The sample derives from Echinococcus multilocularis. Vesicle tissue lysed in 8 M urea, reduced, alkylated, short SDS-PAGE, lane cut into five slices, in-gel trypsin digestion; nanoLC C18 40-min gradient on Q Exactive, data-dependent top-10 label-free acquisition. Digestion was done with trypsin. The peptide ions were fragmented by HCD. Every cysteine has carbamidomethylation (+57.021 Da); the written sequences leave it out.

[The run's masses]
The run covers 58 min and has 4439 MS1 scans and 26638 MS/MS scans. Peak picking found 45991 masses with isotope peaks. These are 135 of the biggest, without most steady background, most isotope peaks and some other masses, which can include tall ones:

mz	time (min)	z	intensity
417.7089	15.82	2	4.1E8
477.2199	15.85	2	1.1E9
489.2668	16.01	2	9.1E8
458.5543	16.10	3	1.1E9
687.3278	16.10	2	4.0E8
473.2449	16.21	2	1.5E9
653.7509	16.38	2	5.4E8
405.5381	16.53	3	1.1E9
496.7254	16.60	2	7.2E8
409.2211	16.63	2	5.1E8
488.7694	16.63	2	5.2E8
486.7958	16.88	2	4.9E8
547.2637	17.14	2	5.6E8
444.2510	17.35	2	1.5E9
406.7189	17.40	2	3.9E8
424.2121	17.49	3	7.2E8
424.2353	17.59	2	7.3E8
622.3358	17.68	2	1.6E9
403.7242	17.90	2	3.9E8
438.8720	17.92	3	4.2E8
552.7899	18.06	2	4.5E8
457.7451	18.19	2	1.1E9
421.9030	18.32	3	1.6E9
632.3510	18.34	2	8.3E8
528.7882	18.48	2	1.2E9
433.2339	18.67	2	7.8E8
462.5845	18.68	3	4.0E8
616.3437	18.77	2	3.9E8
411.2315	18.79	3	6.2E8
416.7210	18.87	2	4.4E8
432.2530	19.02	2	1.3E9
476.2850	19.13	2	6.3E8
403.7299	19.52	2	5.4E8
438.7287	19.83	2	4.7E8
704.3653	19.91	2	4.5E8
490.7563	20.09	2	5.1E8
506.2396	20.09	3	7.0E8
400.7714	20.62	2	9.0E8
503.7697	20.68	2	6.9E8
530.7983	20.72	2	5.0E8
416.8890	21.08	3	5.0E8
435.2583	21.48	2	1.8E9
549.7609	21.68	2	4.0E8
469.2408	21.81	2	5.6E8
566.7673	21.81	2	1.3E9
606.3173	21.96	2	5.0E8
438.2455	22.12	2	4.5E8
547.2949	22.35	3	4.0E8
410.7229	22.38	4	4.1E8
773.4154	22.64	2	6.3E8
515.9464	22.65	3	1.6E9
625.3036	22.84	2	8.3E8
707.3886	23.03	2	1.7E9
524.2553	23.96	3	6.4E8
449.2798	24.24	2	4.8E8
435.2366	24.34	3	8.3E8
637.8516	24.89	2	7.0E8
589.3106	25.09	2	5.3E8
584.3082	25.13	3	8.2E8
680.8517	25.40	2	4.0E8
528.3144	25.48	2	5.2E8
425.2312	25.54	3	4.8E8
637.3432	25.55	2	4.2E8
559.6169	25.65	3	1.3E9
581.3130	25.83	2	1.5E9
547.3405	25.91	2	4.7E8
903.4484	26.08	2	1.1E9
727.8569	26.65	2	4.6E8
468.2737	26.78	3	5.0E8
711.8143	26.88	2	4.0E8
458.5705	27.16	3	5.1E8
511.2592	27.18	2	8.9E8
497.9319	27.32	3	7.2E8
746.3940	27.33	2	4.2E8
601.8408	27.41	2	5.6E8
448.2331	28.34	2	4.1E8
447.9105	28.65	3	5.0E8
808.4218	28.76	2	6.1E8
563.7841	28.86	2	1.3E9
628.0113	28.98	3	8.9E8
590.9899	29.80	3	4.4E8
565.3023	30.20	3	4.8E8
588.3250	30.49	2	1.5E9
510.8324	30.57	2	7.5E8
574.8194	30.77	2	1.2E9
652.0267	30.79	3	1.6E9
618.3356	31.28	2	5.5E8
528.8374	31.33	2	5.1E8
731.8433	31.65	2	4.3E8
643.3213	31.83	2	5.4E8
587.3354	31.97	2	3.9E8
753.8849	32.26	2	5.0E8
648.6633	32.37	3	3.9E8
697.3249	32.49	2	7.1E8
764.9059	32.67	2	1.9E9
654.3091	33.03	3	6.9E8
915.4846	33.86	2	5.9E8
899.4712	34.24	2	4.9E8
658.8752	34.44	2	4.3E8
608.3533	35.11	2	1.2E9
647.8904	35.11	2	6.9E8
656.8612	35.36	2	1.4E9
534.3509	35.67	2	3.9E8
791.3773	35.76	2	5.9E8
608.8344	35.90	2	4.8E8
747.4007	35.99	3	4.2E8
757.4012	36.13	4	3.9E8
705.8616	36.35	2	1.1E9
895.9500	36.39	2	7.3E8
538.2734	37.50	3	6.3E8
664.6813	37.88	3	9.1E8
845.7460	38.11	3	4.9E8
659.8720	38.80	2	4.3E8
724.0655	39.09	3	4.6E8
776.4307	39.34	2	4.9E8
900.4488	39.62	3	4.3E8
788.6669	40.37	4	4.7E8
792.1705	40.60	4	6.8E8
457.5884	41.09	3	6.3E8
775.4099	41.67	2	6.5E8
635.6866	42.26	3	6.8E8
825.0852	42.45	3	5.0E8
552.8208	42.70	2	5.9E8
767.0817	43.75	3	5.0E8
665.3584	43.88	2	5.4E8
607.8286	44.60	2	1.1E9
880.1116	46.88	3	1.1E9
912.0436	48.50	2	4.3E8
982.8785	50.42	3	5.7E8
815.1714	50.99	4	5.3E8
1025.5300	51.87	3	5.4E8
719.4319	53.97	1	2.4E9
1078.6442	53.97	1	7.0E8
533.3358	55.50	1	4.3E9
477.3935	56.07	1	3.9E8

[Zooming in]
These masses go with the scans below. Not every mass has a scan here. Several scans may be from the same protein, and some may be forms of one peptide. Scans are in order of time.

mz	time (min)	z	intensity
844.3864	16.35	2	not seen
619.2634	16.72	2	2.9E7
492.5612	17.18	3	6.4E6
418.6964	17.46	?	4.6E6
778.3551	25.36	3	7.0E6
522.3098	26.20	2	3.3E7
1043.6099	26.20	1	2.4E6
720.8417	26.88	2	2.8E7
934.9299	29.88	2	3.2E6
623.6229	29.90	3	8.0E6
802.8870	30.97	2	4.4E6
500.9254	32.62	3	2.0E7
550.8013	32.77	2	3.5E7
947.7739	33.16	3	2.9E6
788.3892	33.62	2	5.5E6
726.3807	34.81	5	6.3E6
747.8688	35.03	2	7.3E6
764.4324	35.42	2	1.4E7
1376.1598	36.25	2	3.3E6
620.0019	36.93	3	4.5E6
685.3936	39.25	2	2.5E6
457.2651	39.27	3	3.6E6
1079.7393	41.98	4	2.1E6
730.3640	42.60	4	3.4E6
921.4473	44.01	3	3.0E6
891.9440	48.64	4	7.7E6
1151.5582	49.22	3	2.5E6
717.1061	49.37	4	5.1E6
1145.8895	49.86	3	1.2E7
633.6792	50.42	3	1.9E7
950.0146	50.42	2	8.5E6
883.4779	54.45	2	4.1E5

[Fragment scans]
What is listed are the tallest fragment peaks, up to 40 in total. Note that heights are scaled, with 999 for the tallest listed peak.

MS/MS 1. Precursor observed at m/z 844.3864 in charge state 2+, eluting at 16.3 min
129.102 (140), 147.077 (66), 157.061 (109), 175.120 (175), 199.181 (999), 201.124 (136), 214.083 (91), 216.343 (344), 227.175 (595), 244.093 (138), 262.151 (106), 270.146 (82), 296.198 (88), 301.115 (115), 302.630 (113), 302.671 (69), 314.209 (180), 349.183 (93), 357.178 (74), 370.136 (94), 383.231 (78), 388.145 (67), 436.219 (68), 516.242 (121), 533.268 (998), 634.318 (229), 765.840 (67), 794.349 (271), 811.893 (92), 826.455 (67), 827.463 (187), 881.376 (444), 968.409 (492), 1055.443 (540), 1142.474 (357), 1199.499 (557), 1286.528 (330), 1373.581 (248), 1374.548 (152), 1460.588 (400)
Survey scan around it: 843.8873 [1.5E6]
Assignment: LLSSSGSSSSCTPSSSR isolated at M+1
Probability: 99%
Alternative assignments: none
Identified fragments: {"y1": 175.120, "a2": 199.181, "internal-LS": 201.124, "b2": 227.175, "y2": 262.151, "b3-H2O": 296.198, "b3": 314.209, "y3": 349.183, "b4-H2O": 383.231, "y4": 436.219, "y5-NH3": 516.242, "y5": 533.268, "y6": 634.318, "y7": 794.349, "y8": 881.376, "y9": 968.409, "y10": 1055.443, "y11": 1142.474, "y12": 1199.499, "y13": 1286.528, "y14": 1373.581, "y15": 1460.588}

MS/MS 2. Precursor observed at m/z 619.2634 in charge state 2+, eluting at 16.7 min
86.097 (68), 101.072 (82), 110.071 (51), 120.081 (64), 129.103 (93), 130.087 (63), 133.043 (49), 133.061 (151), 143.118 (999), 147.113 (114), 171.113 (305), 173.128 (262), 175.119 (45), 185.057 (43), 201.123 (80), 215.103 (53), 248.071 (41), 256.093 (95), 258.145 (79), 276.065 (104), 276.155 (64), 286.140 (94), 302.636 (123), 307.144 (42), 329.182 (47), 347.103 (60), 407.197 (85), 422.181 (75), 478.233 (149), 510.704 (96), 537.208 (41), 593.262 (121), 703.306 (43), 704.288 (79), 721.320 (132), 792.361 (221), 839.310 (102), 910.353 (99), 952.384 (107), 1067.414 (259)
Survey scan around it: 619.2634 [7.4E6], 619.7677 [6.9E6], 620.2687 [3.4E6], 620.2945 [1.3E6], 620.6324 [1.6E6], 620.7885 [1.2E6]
Assignment: AVDCAQDAMEK
Probability: 99%
Alternative assignments: none
Identified fragments: {"imm(Q)": 101.072, "y1-H2O": 129.103, "y1-NH3": 130.087, "imm(C(cam))": 133.043, "a2": 143.118, "y1": 147.113, "b2": 171.113, "internal-VD": 215.103, "internal-DC-CO": 248.071, "a3": 258.145, "internal-DC": 276.065, "y2": 276.155, "b3": 286.140, "internal-DCA": 347.103, "y3": 407.197, "y4": 478.233, "y5": 593.262, "y6-H2O": 703.306, "y6-NH3": 704.288, "y6": 721.320, "y7": 792.361, "y8": 952.384, "y9": 1067.414}

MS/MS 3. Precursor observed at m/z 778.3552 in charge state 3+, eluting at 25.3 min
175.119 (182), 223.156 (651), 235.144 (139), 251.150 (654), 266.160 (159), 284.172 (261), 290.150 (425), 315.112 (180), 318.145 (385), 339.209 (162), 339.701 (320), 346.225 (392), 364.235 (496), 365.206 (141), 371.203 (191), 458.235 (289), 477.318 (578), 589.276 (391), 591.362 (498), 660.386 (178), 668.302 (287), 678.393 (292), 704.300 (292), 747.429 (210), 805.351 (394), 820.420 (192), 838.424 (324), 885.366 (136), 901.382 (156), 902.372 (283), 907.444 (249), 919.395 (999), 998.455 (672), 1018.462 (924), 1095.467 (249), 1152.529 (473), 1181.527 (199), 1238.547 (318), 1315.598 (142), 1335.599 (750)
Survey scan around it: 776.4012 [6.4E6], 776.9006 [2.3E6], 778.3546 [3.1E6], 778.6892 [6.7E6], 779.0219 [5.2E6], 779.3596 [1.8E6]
Assignment: HILINSCCPGYVNTDMSSHK
Probability: 99%
Alternative assignments: none
Identified fragments: {"a2": 223.156, "b2": 251.150, "y2-H2O": 266.160, "y2": 284.172, "internal-CPG": 315.112, "internal-PGY": 318.145, "b6 2+": 339.701, "b3-H2O": 346.225, "b3": 364.235, "y3": 371.203, "y4": 458.235, "b4": 477.318, "y5": 589.276, "b5": 591.362, "b6-H2O": 660.386, "y12 2+": 668.302, "b6": 678.393, "y6": 704.300, "y7": 805.351, "b7-H2O": 820.420, "b7": 838.424, "y8-H2O": 901.382, "y8-NH3": 902.372, "y8": 919.395, "b8": 998.455, "y9": 1018.462, "b10": 1152.529, "y10": 1181.527, "y11": 1238.547, "b11": 1315.598, "y12": 1335.599}

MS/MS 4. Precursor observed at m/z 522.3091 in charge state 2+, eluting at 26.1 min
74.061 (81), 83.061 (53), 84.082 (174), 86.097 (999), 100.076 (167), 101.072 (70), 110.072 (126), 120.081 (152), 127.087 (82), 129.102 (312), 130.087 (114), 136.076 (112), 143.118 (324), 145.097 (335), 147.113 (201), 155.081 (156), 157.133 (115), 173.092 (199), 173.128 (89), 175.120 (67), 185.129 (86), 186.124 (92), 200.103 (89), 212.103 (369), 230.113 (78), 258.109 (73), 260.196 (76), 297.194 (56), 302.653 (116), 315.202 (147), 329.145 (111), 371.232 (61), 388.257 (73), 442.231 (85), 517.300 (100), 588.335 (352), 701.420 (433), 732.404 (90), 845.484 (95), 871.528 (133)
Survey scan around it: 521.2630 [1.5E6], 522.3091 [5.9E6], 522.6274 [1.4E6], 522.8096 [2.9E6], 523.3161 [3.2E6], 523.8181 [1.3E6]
Assignment: ATGILAEQLK
Probability: 99%
Alternative assignments: none
Identified fragments: {"imm(T)": 74.061, "imm(K-NH3)": 84.082, "imm(L/I)": 86.097, "imm(Q)": 101.072, "y1-H2O": 129.102, "y1-NH3": 130.087, "a2": 145.097, "y1": 147.113, "b2-H2O": 155.081, "internal-LA-CO": 157.133, "b2": 173.092, "internal-LA": 185.129, "b3-H2O": 212.103, "b3": 230.113, "internal-EQ": 258.109, "y2": 260.196, "internal-AEQ": 329.145, "y3-NH3": 371.232, "y3": 388.257, "internal-LAEQ": 442.231, "y4": 517.300, "y5": 588.335, "y6": 701.420, "y8": 871.528}

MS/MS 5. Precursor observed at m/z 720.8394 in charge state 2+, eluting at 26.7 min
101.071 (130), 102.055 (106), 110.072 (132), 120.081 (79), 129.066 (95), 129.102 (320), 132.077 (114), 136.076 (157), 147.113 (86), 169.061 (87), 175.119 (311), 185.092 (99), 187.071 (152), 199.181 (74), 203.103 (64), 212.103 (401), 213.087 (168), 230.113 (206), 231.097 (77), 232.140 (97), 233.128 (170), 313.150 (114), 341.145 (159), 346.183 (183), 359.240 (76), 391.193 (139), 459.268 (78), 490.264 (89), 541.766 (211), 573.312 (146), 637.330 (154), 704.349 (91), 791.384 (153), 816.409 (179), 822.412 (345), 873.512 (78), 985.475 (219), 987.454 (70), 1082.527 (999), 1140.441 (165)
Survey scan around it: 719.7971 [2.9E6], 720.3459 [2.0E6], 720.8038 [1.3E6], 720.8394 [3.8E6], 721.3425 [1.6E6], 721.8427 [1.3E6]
Assignment: GATEPYGQFVSER
Probability: 99%
Alternative assignments: none
Identified fragments: {"a2": 101.071, "imm(E)": 102.055, "imm(F)": 120.081, "b2": 129.066, "imm(Y)": 136.076, "y1": 175.119, "internal-TE-CO": 203.103, "b3-H2O": 212.103, "internal-TE-H2O": 213.087, "b3": 230.113, "internal-TE": 231.097, "b4-H2O": 341.145, "y3": 391.193, "y4": 490.264, "y9 2+": 541.766, "y5": 637.330, "y7": 822.412, "y8": 985.475, "y9": 1082.527}

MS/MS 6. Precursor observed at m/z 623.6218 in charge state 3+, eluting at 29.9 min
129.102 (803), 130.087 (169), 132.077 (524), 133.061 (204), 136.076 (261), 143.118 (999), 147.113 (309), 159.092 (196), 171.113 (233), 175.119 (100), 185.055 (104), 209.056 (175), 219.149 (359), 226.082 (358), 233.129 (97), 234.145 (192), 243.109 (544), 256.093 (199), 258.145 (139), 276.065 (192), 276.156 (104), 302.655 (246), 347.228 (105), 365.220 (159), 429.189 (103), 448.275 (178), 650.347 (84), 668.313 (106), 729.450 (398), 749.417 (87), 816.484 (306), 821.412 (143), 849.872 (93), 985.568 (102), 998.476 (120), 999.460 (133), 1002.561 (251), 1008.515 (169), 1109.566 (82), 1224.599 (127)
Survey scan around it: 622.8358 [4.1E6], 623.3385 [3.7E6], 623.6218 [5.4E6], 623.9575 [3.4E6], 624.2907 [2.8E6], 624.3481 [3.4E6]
Relative to scan 2, this peptide measures about 631.33 Da heavier. Recurring here: that scan's b2, y1 and y2. Shifted by that mass: that scan's y4 to 1109.566 (y9 here), y5 to 1224.599 (y10 here).
Assignment: AVDCAQDAMEKFNIEK
Probability: 90%
Alternative assignments: none
Identified fragments: {"y1-H2O": 129.102, "y1-NH3": 130.087, "a2": 143.118, "y1": 147.113, "b2": 171.113, "a3": 258.145, "y2": 276.156, "y5": 650.347, "y11-NH3 2+": 668.313, "y14 2+": 849.872, "y9": 1109.566, "y10": 1224.599}

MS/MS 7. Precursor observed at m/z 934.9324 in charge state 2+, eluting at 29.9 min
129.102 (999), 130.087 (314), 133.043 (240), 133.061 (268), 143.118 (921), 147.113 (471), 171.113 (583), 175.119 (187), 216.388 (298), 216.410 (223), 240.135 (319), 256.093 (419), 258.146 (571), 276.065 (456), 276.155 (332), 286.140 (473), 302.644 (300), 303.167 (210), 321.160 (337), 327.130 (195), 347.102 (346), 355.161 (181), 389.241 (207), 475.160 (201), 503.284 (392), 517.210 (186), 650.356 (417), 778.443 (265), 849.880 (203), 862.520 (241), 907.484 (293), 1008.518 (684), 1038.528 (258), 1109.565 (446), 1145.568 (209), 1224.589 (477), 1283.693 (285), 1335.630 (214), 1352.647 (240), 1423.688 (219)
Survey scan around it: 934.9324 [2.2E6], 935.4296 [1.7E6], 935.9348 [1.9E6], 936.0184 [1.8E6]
Same neutral mass as scan 6, in a different charge state and at about the same time. The peaks in common include that scan's b2, y1, y2, y5, y9, y10 and y14 2+.
Assignment: AVDCAQDAMEKFNIEK
Probability: 99%
Alternative assignments: none
Identified fragments: {"y1-H2O": 129.102, "y1-NH3": 130.087, "imm(C(cam))": 133.043, "a2": 143.118, "y1": 147.113, "b2": 171.113, "a3": 258.146, "internal-DC": 276.065, "y2": 276.155, "b3": 286.140, "internal-DCA": 347.102, "y3": 389.241, "internal-DCAQ": 475.160, "y4": 503.284, "b5": 517.210, "y5": 650.356, "y6": 778.443, "y14 2+": 849.880, "y7": 907.484, "y8": 1038.528, "y9": 1109.565, "y10": 1224.589, "y11-NH3": 1335.630, "y11": 1352.647, "y12": 1423.688}

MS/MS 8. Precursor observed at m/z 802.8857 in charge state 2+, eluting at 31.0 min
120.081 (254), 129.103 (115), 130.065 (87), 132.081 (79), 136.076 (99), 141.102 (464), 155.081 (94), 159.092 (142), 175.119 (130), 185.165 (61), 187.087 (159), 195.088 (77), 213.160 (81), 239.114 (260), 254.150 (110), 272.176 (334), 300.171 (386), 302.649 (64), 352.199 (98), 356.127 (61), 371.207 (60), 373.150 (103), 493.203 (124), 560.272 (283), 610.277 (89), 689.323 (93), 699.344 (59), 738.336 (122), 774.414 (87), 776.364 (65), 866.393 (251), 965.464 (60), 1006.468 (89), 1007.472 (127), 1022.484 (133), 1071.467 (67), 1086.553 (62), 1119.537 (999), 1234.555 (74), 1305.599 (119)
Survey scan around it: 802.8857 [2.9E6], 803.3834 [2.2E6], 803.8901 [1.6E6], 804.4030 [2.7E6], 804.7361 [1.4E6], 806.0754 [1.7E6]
Assignment: LWADPGVQQCFQR
Probability: 99%
Alternative assignments: none
Identified fragments: {"imm(F)": 120.081, "internal-PG": 155.081, "imm(W)": 159.092, "y1": 175.119, "internal-PGV": 254.150, "a2": 272.176, "b2": 300.171, "b3": 371.207, "internal-WAD": 373.150, "y9 2+": 560.272, "y4": 610.277, "y5": 738.336, "y6": 866.393, "y7": 965.464, "y8": 1022.484, "y9": 1119.537, "y10": 1234.555, "y11": 1305.599}

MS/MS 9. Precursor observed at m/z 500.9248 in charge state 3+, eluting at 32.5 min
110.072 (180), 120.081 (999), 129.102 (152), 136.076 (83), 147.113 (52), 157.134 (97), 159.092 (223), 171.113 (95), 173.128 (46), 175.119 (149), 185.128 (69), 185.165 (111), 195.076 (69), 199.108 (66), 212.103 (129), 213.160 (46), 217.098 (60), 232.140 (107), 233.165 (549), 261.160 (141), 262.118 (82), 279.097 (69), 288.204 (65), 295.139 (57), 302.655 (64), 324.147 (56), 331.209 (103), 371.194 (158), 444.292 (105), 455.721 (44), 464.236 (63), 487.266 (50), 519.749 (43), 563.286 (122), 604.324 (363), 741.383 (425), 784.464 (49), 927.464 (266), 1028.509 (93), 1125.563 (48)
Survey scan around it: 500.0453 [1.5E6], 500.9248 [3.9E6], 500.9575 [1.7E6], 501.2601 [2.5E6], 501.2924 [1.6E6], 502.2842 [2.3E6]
Assignment: LFNPTWHCIVGR isolated at M+1
Probability: 99%
Alternative assignments: none
Identified fragments: {"imm(H)": 110.072, "imm(F)": 120.081, "imm(W)": 159.092, "internal-PT-CO": 171.113, "y1": 175.119, "internal-IV-CO": 185.165, "internal-PT": 199.108, "internal-NP": 212.103, "internal-IV": 213.160, "y2": 232.140, "a2": 233.165, "b2": 261.160, "internal-FN": 262.118, "internal-WH": 324.147, "y3": 331.209, "y6 2+": 371.194, "y4": 444.292, "y7-NH3 2+": 455.721, "y7 2+": 464.236, "y9 2+": 563.286, "y5": 604.324, "y6": 741.383, "y7": 927.464, "y8": 1028.509, "y9": 1125.563}

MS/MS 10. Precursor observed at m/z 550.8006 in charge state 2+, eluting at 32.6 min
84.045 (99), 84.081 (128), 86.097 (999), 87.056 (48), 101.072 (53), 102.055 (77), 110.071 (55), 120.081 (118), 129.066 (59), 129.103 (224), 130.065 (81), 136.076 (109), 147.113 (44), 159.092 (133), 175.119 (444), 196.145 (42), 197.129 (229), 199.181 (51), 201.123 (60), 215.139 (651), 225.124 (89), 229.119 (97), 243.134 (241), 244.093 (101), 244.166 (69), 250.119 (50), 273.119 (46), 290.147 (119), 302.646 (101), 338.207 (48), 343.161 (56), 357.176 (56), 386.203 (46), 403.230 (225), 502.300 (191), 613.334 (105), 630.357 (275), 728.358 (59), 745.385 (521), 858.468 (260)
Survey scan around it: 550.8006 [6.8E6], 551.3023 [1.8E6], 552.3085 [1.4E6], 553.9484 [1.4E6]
Assignment: ELIDQVLDR
Probability: 99%
Alternative assignments: none
Identified fragments: {"imm(E-H2O)": 84.045, "imm(L/I)": 86.097, "imm(Q)": 101.072, "a1": 102.055, "y1": 175.119, "internal-ID-CO": 201.123, "a2": 215.139, "b2-H2O": 225.124, "internal-ID": 229.119, "b2": 243.134, "internal-DQ": 244.093, "y2-NH3": 273.119, "y2": 290.147, "b3-H2O": 338.207, "internal-DQV": 343.161, "internal-IDQ": 357.176, "y3-NH3": 386.203, "y3": 403.230, "y4": 502.300, "y5-NH3": 613.334, "y5": 630.357, "y6-NH3": 728.358, "y6": 745.385, "y7": 858.468}

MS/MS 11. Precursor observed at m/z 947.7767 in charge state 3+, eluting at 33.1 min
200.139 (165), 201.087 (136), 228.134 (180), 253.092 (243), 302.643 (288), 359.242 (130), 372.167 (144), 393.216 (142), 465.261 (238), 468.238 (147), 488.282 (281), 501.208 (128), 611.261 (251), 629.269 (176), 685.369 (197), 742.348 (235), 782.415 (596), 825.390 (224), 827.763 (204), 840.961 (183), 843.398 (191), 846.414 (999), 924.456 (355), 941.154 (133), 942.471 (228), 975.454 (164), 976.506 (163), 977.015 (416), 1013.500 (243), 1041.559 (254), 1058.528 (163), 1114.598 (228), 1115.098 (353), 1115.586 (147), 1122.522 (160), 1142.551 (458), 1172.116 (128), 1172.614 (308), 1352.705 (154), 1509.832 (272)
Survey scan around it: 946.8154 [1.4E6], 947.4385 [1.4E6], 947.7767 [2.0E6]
Assignment: AYHEQLTVAEITNSCFEPNNQM(+15.99)VK isolated at M+2
Probability: 98%
Alternative assignments: none
Identified fragments: {"internal-AE": 201.087, "b3": 372.167, "y3": 393.216, "b4": 501.208, "b5-H2O": 611.261, "b5": 629.269, "b6": 742.348, "y7-CH4SO": 782.415, "b7-H2O": 825.390, "b7": 843.398, "y7": 846.414, "b8-H2O": 924.456, "b8": 942.471, "y8": 975.454, "b9": 1013.500, "y9-CH4SO": 1058.528, "y9": 1122.522, "b10": 1142.551}

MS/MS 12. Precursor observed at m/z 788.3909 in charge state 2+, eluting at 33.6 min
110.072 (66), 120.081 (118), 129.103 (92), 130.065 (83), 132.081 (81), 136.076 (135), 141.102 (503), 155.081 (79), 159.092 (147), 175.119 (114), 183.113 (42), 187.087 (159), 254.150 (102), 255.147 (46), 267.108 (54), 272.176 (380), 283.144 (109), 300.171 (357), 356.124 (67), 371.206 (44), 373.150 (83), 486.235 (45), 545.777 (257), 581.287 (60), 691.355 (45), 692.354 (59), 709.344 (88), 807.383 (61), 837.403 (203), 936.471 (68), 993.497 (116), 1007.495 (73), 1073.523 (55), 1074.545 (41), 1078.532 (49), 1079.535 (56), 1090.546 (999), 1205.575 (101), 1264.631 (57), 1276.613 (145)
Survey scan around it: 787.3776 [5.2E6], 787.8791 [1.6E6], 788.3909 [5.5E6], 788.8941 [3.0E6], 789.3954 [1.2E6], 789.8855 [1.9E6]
Assignment: LWADPGVQQCFVR
Probability: 99%
Alternative assignments: none
Identified fragments: {"imm(F)": 120.081, "internal-PG": 155.081, "imm(W)": 159.092, "y1": 175.119, "internal-PGV": 254.150, "a2": 272.176, "b2": 300.171, "b3": 371.206, "internal-WAD": 373.150, "b4": 486.235, "y9 2+": 545.777, "y4": 581.287, "y5": 709.344, "y6": 837.403, "y7": 936.471, "y8": 993.497, "y9-NH3": 1073.523, "y9": 1090.546, "y10": 1205.575, "y11": 1276.613}

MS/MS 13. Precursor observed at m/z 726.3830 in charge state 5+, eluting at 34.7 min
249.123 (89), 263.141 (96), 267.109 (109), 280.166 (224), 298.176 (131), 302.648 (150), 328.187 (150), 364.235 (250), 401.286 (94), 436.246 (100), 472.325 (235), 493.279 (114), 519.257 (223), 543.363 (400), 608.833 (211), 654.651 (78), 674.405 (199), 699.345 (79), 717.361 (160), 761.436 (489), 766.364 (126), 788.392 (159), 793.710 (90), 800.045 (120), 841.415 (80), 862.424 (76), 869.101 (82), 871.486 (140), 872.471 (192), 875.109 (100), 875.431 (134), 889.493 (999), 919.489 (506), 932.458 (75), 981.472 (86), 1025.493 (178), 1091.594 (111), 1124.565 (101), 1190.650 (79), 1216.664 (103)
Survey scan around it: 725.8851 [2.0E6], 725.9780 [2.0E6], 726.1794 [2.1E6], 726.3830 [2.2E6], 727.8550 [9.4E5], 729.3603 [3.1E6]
Assignment: IIHEGGFTQEDNKQHKPVVYSNTIQSMAAILR isolated at M+3
Probability: 80%
Alternative assignments: IIHEGGFTQEDN(+0.98)KQHKPVVYSNTIQSMAAILR isolated at M+2 (5%); something unlisted (15%)
Deamidation and a 13C precursor both add about 1 Da.
Identified fragments, assuming the first: {"internal-FT": 249.123, "internal-VY": 263.141, "internal-HE": 267.109, "b3": 364.235, "y3": 401.286, "y8-H2O 2+": 436.246, "y4": 472.325, "b4": 493.279, "y5": 543.363, "y6": 674.405, "y7": 761.436, "b22 3+": 841.415, "y8-H2O": 871.486, "y8-NH3": 872.471, "b23 3+": 875.109, "y8": 889.493, "y21-H2O 2+": 1190.650}

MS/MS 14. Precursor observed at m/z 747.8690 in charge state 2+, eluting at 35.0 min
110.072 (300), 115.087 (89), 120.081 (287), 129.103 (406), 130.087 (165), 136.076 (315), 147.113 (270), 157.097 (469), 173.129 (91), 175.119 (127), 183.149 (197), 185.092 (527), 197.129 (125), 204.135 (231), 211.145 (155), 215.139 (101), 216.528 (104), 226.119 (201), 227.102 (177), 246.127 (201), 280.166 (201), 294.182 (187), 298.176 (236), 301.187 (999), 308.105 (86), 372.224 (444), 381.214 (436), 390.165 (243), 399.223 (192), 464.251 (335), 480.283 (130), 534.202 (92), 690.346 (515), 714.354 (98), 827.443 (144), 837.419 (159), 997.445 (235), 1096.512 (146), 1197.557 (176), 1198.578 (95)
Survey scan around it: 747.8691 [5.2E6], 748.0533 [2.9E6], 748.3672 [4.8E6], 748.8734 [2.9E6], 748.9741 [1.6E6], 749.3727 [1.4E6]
Assignment: SPLTVCFPEYPGK
Probability: 99%
Alternative assignments: none
Identified fragments: {"imm(F)": 120.081, "y1-H2O": 129.103, "y1-NH3": 130.087, "imm(Y)": 136.076, "y1": 147.113, "a2": 157.097, "internal-PL-CO": 183.149, "b2": 185.092, "internal-LT-H2O": 197.129, "y2": 204.135, "internal-PL": 211.145, "internal-LT": 215.139, "internal-PE": 227.102, "b3-H2O": 280.166, "b3": 298.176, "y3": 301.187, "internal-CF": 308.105, "b4-H2O": 381.214, "internal-PEY": 390.165, "b4": 399.223, "y4": 464.251, "b5-H2O": 480.283, "internal-CFPE": 534.202, "y6": 690.346, "y7": 837.419, "y8": 997.445, "y9": 1096.512, "y10": 1197.557}

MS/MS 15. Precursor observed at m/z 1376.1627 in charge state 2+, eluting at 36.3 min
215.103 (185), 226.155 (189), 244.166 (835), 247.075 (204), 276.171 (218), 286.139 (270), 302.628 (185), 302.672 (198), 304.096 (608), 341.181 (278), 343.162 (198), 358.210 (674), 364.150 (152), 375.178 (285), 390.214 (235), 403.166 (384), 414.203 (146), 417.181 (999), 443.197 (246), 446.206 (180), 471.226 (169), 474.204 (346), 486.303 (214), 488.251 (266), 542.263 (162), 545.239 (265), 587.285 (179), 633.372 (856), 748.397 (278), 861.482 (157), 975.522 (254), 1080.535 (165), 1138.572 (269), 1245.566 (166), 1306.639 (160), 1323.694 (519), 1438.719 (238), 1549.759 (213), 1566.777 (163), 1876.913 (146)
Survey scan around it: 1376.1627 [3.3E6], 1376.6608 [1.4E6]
Assignment: unknown

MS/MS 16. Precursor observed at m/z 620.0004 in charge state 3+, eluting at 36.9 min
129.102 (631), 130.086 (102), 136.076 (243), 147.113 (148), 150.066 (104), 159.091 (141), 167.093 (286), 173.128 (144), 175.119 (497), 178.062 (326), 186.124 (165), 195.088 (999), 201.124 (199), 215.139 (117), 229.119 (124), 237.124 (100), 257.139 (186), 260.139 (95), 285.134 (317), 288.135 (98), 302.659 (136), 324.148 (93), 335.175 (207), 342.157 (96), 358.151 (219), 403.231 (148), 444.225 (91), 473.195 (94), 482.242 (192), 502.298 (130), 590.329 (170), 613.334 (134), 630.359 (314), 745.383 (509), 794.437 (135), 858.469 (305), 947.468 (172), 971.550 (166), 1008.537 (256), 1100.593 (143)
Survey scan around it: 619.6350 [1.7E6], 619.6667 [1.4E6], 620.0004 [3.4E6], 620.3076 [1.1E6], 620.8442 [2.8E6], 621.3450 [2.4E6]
Assignment: GHYTIGKELIDQVLDR isolated at M+1
Probability: 99%
Alternative assignments: none
Identified fragments: {"imm(Y)": 136.076, "a2": 167.093, "y1": 175.119, "internal-GK": 186.124, "b2": 195.088, "internal-ID-CO": 201.124, "internal-TI": 215.139, "internal-ID": 229.119, "b3": 358.151, "y3": 403.231, "y4": 502.298, "y5-NH3": 613.334, "y5": 630.359, "y6": 745.383, "y7": 858.469, "y8": 971.550, "y9": 1100.593}

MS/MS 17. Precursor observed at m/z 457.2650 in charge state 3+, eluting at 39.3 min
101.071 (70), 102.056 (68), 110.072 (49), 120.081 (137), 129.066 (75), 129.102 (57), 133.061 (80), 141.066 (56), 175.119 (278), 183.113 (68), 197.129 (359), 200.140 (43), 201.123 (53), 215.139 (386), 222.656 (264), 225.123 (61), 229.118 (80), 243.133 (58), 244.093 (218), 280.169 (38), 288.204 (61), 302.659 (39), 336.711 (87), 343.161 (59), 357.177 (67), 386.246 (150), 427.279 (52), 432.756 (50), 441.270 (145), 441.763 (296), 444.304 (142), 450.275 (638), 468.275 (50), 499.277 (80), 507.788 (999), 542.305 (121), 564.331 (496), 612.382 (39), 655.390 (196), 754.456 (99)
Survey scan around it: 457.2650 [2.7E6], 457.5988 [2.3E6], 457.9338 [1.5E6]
Assignment: ELIDQVLDRIR
Probability: 99%
Alternative assignments: none
Identified fragments: {"imm(Q)": 101.071, "a1": 102.056, "y1": 175.119, "internal-ID-CO": 201.123, "a2": 215.139, "y3 2+": 222.656, "b2-H2O": 225.123, "internal-ID": 229.118, "b2": 243.133, "internal-DQ": 244.093, "y4 2+": 280.169, "y2": 288.204, "y5 2+": 336.711, "internal-DQV": 343.161, "internal-IDQ": 357.177, "y6 2+": 386.246, "y3-NH3": 427.279, "y7-H2O 2+": 441.270, "y7-NH3 2+": 441.763, "y3": 444.304, "y7 2+": 450.275, "y8-NH3 2+": 499.277, "y8 2+": 507.788, "y4-NH3": 542.305, "y9 2+": 564.331, "y5-NH3": 655.390, "y6-NH3": 754.456}

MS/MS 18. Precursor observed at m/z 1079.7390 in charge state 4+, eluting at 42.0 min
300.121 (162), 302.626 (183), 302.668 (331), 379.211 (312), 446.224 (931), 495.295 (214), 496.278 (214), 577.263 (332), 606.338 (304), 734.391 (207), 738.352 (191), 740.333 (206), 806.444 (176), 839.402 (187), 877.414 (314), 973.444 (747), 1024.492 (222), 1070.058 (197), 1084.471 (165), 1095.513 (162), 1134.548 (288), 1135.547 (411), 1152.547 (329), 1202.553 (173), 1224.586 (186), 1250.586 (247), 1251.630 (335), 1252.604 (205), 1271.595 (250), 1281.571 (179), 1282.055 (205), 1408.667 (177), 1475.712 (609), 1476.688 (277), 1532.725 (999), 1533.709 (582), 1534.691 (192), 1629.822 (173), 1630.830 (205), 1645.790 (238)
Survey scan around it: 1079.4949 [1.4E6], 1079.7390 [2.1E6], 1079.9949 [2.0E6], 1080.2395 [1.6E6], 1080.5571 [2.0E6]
Assignment: ECISIHVGQAGVQMGNACWELYCLEHGIQPNGQMPSDK isolated at M+2
Probability: 75%
Alternative assignments: ECISIHVGQAGVQMGN(+0.98)ACWELYCLEHGIQPNGQMPSDK isolated at M+1 (10%); something unlisted (15%)
Deamidation and a 13C precursor both add about 1 Da.
Identified fragments, assuming the first: {"internal-PSD": 300.121, "y4": 446.224, "y5": 577.263, "b6": 740.333, "b7": 839.402, "y9": 973.444, "b9": 1024.492, "y10-NH3": 1084.471, "b10": 1095.513, "b11-H2O": 1134.548, "b11-H2O isotope": 1135.547, "b11": 1152.547, "b12": 1251.630, "y12": 1271.595, "y21 2+": 1281.571, "y13": 1408.667}

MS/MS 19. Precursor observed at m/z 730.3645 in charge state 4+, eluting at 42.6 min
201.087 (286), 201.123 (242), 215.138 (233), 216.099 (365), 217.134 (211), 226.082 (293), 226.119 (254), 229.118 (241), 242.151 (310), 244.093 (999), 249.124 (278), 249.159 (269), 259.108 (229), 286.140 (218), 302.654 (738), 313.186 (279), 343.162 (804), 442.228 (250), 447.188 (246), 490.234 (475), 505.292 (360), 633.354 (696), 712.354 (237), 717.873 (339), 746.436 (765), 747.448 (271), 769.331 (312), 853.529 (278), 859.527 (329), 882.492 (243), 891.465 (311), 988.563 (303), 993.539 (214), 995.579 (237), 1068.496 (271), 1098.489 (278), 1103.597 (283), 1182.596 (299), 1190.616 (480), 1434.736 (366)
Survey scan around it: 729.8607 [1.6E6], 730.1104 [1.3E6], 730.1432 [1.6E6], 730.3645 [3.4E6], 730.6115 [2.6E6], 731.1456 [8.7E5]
Assignment: VVNEVIQSMHDTEPFSDELLQAMKR isolated at M+2
Probability: 90%
Alternative assignments: none
Identified fragments: {"b3": 313.186, "internal-VNE": 343.162, "b4": 442.228, "internal-PFSD": 447.188, "y4": 505.292, "y5": 633.354, "y12 2+": 717.873, "y6": 746.436, "y7": 859.527, "y8": 988.563, "y9": 1103.597, "y10": 1190.616, "y12": 1434.736}

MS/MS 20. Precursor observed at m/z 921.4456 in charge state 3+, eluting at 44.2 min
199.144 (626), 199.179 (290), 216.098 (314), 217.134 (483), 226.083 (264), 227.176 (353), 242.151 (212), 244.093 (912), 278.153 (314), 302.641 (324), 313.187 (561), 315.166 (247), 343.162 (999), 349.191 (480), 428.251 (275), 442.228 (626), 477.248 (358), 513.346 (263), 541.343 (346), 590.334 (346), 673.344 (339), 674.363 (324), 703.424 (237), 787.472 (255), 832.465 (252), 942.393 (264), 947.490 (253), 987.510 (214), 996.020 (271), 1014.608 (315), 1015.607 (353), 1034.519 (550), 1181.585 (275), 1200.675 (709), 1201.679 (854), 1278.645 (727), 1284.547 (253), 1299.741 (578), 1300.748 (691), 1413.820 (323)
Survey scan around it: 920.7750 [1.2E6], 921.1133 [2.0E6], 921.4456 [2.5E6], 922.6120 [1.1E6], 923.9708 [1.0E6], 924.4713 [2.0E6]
Assignment: VVNEVIQSMHDTEPFSDELLQAMK isolated at M+2
Probability: 95%
Alternative assignments: none
Identified fragments: {"b2": 199.144, "y2": 278.153, "b3": 313.187, "internal-VNE": 343.162, "y3": 349.191, "internal-VIQS": 428.251, "b4": 442.228, "y4": 477.248, "y5": 590.334, "y6": 703.424, "y7": 832.465, "y8": 947.490, "y9": 1034.519, "y10": 1181.585, "y11": 1278.645}

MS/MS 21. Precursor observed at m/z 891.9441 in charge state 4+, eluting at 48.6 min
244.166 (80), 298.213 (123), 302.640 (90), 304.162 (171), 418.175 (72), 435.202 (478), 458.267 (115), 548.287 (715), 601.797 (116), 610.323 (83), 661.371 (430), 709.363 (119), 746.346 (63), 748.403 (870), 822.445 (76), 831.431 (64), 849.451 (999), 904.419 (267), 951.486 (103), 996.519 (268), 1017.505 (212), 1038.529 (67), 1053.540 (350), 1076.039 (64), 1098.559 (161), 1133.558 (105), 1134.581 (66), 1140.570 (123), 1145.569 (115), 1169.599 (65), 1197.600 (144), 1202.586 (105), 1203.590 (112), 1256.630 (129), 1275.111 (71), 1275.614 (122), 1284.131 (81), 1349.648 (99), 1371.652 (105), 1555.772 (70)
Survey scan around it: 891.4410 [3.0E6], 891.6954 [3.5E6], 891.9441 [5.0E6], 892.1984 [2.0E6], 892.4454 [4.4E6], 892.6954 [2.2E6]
Assignment: KLTDQCTGLQGFLLFHSFGGGTGSGFTSLLMER isolated at M+2
Probability: 99%
Alternative assignments: none
Identified fragments: {"y2": 304.162, "y3-NH3": 418.175, "y3": 435.202, "y4": 548.287, "b11 2+": 601.797, "y5": 661.371, "b6": 746.346, "y6": 748.403, "y7": 849.451, "b8": 904.419, "y8": 996.519, "b9": 1017.505, "b18-H2O 2+": 1038.529, "y9": 1053.540, "b19 2+": 1076.039, "y21-H2O 2+": 1098.559, "y10": 1140.570, "b10": 1145.569, "y11": 1197.600, "b11": 1202.586, "b23-NH3 2+": 1203.590, "b25-H2O 2+": 1275.111, "b25-NH3 2+": 1275.614, "b25 2+": 1284.131, "b12": 1349.648, "b30-H2O 2+": 1555.772}

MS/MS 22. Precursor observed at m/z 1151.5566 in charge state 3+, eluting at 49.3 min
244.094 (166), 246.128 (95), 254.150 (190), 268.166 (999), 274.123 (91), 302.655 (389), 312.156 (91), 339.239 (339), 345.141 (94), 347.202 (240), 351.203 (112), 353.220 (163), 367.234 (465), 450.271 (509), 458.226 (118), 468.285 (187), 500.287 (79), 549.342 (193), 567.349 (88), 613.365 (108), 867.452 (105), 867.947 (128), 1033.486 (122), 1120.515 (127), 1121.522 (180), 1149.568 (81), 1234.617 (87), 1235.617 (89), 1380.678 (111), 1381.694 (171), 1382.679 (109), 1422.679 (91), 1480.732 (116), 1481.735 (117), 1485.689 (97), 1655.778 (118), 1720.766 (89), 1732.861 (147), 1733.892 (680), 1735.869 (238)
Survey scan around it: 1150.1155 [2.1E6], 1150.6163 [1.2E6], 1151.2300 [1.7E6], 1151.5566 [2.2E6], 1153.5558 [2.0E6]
Assignment: LTDQCTGLQGFLLFHSFGGGTGSGFTSLLM(+15.99)ER isolated at M+2
Probability: 55%
Alternative assignments: something unlisted (45%)
Identified fragments: {"b3-H2O": 312.156, "b4": 458.226, "y5-CH4SO": 613.365, "y15": 1485.689}

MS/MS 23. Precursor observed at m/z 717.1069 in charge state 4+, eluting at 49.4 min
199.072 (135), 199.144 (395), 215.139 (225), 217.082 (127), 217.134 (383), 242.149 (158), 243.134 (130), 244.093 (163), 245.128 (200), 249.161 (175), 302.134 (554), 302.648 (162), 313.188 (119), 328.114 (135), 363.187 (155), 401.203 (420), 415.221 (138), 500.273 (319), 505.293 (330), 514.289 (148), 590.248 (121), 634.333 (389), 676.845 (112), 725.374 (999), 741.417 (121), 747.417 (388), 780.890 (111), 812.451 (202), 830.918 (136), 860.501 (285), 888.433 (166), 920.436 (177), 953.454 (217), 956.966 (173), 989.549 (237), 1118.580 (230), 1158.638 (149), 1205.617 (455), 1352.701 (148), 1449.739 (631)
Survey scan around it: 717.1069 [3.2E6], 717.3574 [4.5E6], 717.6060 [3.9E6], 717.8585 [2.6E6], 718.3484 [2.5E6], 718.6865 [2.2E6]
Assignment: VVSDVIQAMQDTEPFSEELLEAMKR
Probability: 99%
Alternative assignments: none
Identified fragments: {"internal-DT-H2O": 199.072, "b2": 199.144, "internal-EL-CO": 215.139, "internal-DT": 217.082, "internal-PF-CO": 217.134, "internal-IQ": 242.149, "internal-EL": 243.134, "internal-QD": 244.093, "internal-PF": 245.128, "internal-VSD": 302.134, "internal-IQA": 313.188, "b4": 401.203, "internal-SDVI": 415.221, "b5": 500.273, "y4": 505.293, "internal-PFSEE": 590.248, "y5": 634.333, "y11 2+": 676.845, "y12 2+": 725.374, "b7": 741.417, "y6": 747.417, "y13-H2O 2+": 780.890, "b8": 812.451, "y7": 860.501, "y16-NH3 2+": 953.454, "y8": 989.549, "y9": 1118.580, "y10": 1205.617, "y12": 1449.739}

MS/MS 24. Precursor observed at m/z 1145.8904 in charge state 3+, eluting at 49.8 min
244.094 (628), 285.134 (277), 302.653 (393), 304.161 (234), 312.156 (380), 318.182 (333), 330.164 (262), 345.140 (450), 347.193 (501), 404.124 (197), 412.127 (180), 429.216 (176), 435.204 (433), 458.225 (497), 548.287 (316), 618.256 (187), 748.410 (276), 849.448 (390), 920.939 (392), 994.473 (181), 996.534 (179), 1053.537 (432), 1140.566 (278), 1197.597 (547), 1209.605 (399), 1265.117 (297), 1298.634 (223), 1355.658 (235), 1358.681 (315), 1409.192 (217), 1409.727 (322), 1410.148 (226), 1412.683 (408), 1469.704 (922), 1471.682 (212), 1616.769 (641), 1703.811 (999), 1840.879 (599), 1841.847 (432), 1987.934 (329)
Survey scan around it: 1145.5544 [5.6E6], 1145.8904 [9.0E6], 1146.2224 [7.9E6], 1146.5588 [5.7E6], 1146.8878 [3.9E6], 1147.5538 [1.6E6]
Assignment: LTDQCTGLQGFLLFHSFGGGTGSGFTSLLMER isolated at M+1
Probability: 99%
Alternative assignments: none
Identified fragments: {"internal-DQ": 244.094, "internal-FH": 285.134, "y2": 304.161, "b3-H2O": 312.156, "internal-GFL": 318.182, "b3": 330.164, "internal-TDQ": 345.140, "internal-DQC": 404.124, "y3": 435.204, "b4": 458.225, "y4": 548.287, "b5": 618.256, "y6": 748.410, "y7": 849.448, "y18 2+": 920.939, "y19 2+": 994.473, "y8": 996.534, "y9": 1053.537, "y10": 1140.566, "y11": 1197.597, "y23 2+": 1209.605, "y24-NH3 2+": 1265.117, "y12": 1298.634, "y13": 1355.658, "y26 2+": 1358.681, "y27 2+": 1409.192, "y14": 1412.683, "y15": 1469.704, "y16": 1616.769, "y17": 1703.811, "y18": 1840.879, "y19": 1987.934}

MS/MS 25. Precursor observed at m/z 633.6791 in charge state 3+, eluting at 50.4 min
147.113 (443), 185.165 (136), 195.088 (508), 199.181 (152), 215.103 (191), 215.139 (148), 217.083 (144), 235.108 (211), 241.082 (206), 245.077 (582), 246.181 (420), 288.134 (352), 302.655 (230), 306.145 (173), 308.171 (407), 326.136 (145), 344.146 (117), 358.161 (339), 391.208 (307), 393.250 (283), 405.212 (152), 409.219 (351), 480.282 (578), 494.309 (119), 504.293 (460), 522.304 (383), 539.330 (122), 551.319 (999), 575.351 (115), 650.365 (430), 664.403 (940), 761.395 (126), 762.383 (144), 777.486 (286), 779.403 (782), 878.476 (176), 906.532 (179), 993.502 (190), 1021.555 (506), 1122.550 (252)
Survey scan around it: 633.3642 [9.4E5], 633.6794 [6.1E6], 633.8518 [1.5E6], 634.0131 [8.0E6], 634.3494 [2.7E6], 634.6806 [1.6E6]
Assignment: GHLTLQEVDELIASFVK
Probability: 99%
Alternative assignments: none
Identified fragments: {"y1": 147.113, "b2": 195.088, "internal-VD": 215.103, "internal-LT": 215.139, "internal-DE-CO": 217.083, "internal-SF": 235.108, "internal-DE": 245.077, "y2": 246.181, "internal-ASF-H2O": 288.134, "internal-ASF": 306.145, "b3": 308.171, "internal-EVD-H2O": 326.136, "internal-EVD": 344.146, "internal-DEL": 358.161, "b4-H2O": 391.208, "y3": 393.250, "internal-ASFV": 405.212, "b4": 409.219, "y4": 480.282, "a5": 494.309, "b5-H2O": 504.293, "b5": 522.304, "y5": 551.319, "b6": 650.365, "y6": 664.403, "b7-H2O": 761.395, "b7-NH3": 762.383, "y7": 777.486, "b7": 779.403, "b8": 878.476, "y8": 906.532, "b9": 993.502, "y9": 1021.555, "b10": 1122.550}

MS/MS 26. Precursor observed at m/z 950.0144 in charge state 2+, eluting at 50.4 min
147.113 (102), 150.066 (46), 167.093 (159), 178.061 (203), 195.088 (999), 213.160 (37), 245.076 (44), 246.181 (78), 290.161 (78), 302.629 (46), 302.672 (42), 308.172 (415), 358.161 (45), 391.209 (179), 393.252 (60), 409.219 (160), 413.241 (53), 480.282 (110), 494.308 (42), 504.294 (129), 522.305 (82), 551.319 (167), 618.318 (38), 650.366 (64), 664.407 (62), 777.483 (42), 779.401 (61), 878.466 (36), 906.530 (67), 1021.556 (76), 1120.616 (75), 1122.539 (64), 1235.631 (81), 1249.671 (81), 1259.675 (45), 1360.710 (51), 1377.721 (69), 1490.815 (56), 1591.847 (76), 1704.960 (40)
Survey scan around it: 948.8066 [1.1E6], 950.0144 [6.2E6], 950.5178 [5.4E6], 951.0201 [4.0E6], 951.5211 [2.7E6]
The same neutral mass as scan 25, at another charge and at about the same time. Shared peaks include that scan's y2, y3, y4, y5, y6, y7, y8 and y9.
Assignment: GHLTLQEVDELIASFVK
Probability: 99%
Alternative assignments: none
Identified fragments: {"y1": 147.113, "a2": 167.093, "b2": 195.088, "internal-DE": 245.076, "y2": 246.181, "b3-H2O": 290.161, "b3": 308.172, "internal-DEL": 358.161, "b4-H2O": 391.209, "y3": 393.252, "b4": 409.219, "y4": 480.282, "a5": 494.308, "b5-H2O": 504.294, "b5": 522.305, "y5": 551.319, "b11 2+": 618.318, "b6": 650.366, "y6": 664.407, "y7": 777.483, "b7": 779.401, "b8": 878.466, "y8": 906.530, "y9": 1021.556, "y10": 1120.616, "b10": 1122.539, "b11": 1235.631, "y11": 1249.671, "y12-NH3": 1360.710, "y12": 1377.721, "y13": 1490.815, "y14": 1591.847, "y15": 1704.960}

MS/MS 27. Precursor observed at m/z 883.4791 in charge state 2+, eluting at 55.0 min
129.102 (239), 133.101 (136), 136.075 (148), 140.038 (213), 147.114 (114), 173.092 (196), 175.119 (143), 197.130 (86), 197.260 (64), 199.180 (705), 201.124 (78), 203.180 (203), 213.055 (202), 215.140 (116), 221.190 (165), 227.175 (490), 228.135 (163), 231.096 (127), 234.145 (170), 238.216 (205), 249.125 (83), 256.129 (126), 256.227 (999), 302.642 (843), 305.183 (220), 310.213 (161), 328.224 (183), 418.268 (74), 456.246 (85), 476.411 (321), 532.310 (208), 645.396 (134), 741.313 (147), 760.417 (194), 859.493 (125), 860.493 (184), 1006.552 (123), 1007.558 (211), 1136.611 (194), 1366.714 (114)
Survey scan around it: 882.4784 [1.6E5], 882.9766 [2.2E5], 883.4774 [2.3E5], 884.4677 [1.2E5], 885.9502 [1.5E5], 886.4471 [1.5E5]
Assignment: unidentified

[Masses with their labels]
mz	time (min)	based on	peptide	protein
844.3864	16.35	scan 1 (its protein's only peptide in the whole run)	LLSSSGSSSSCTPSSSR isolated at M+1	Tyrosine-protein kinase (A0A068Y7Y8) (rests on one peptide)
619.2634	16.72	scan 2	AVDCAQDAMEK	Dynein light chain 1, cytoplasmic (A0A068YHA5)
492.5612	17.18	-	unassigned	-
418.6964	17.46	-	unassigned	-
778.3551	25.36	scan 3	HILINSCCPGYVNTDMSSHK	carbonyl reductase (NADPH) (A0A087VYH2)
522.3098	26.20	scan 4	ATGILAEQLK	carbonyl reductase (NADPH) (A0A087VYH2)
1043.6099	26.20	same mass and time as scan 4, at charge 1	ATGILAEQLK	carbonyl reductase (NADPH) (A0A087VYH2)
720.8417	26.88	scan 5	GATEPYGQFVSER	carbonyl reductase (NADPH) (A0A087VYH2)
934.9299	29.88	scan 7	AVDCAQDAMEKFNIEK	Dynein light chain 1, cytoplasmic (A0A068YHA5)
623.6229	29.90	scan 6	AVDCAQDAMEKFNIEK	Dynein light chain 1, cytoplasmic (A0A068YHA5)
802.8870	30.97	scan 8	LWADPGVQQCFQR	Guanine nucleotide binding protein G protein (A0A068YKH2)
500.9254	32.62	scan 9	LFNPTWHCIVGR isolated at M+1	Dynein light chain 1, cytoplasmic (A0A068YHA5)
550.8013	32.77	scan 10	ELIDQVLDR	Tubulin alpha chain (A0A068Y1I2)
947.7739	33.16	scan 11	AYHEQLTVAEITNSCFEPNNQM(+15.99)VK isolated at M+2	Tubulin alpha chain (A0A068Y1I2)
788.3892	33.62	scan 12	LWADPGVQQCFVR	a variant or close relative of Guanine nucleotide binding protein G protein (A0A068YKH2)
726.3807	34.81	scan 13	IIHEGGFTQEDNKQHKPVVYSNTIQSMAAILR isolated at M+3 (uncertain)	a variant or close relative of Guanine nucleotide binding protein G protein (A0A068YKH2)
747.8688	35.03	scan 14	SPLTVCFPEYPGK	Guanine nucleotide binding protein G protein (A0A068YKH2)
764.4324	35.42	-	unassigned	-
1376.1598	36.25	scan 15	unassigned	-
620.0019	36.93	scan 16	GHYTIGKELIDQVLDR isolated at M+1	Tubulin alpha chain (A0A068Y1I2)
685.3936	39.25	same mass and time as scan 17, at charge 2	ELIDQVLDRIR	Tubulin alpha chain (A0A068Y1I2)
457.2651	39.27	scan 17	ELIDQVLDRIR	Tubulin alpha chain (A0A068Y1I2)
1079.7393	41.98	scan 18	ECISIHVGQAGVQMGNACWELYCLEHGIQPNGQMPSDK isolated at M+2 (uncertain)	Tubulin alpha chain (A0A068Y1I2)
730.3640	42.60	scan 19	VVNEVIQSMHDTEPFSDELLQAMKR isolated at M+2	Guanine nucleotide binding protein G protein (A0A068YKH2)
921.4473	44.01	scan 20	VVNEVIQSMHDTEPFSDELLQAMK isolated at M+2	Guanine nucleotide binding protein G protein (A0A068YKH2)
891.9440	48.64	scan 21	KLTDQCTGLQGFLLFHSFGGGTGSGFTSLLMER isolated at M+2	Tubulin alpha chain (A0A068Y1I2)
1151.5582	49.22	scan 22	LTDQCTGLQGFLLFHSFGGGTGSGFTSLLM(+15.99)ER isolated at M+2 (uncertain)	Tubulin alpha chain (A0A068Y1I2), if the peptide is right
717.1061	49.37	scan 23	VVSDVIQAMQDTEPFSEELLEAMKR	a variant or close relative of Guanine nucleotide binding protein G protein (A0A068YKH2)
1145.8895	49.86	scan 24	LTDQCTGLQGFLLFHSFGGGTGSGFTSLLMER isolated at M+1	Tubulin alpha chain (A0A068Y1I2)
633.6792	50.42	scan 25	GHLTLQEVDELIASFVK	carbonyl reductase (NADPH) (A0A087VYH2)
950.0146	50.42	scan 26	GHLTLQEVDELIASFVK	carbonyl reductase (NADPH) (A0A087VYH2)
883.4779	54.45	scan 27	unassigned	-

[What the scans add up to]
- Scans 2, 6, 7 and 9: 3 peptides of Dynein light chain 1, cytoplasmic (EmuJ_000941000, A0A068YHA5). These scans cover residues 118-133 and 146-157 of its 186 residues.
- Scans 3, 4, 5, 25 and 26: 4 peptides of carbonyl reductase (NADPH) (EmuJ_000113500, A0A087VYH2). These scans cover residues 161-177, 204-213, 218-237 and 258-270 of its 281 residues.
- Scans 8, 12, 13, 14, 19, 20 and 23: 7 peptides of Guanine nucleotide binding protein G protein (EmuJ_001157400, A0A068YKH2) or of its close relatives.
- Scans 10, 11, 16, 17, 18, 21 and 24: 7 peptides of Tubulin alpha chain (EmuJ_000413200, A0A068Y1I2). These scans cover residues 4-41, 107-157 and 282-305 of its 451 residues. Scan 22 may belong here too.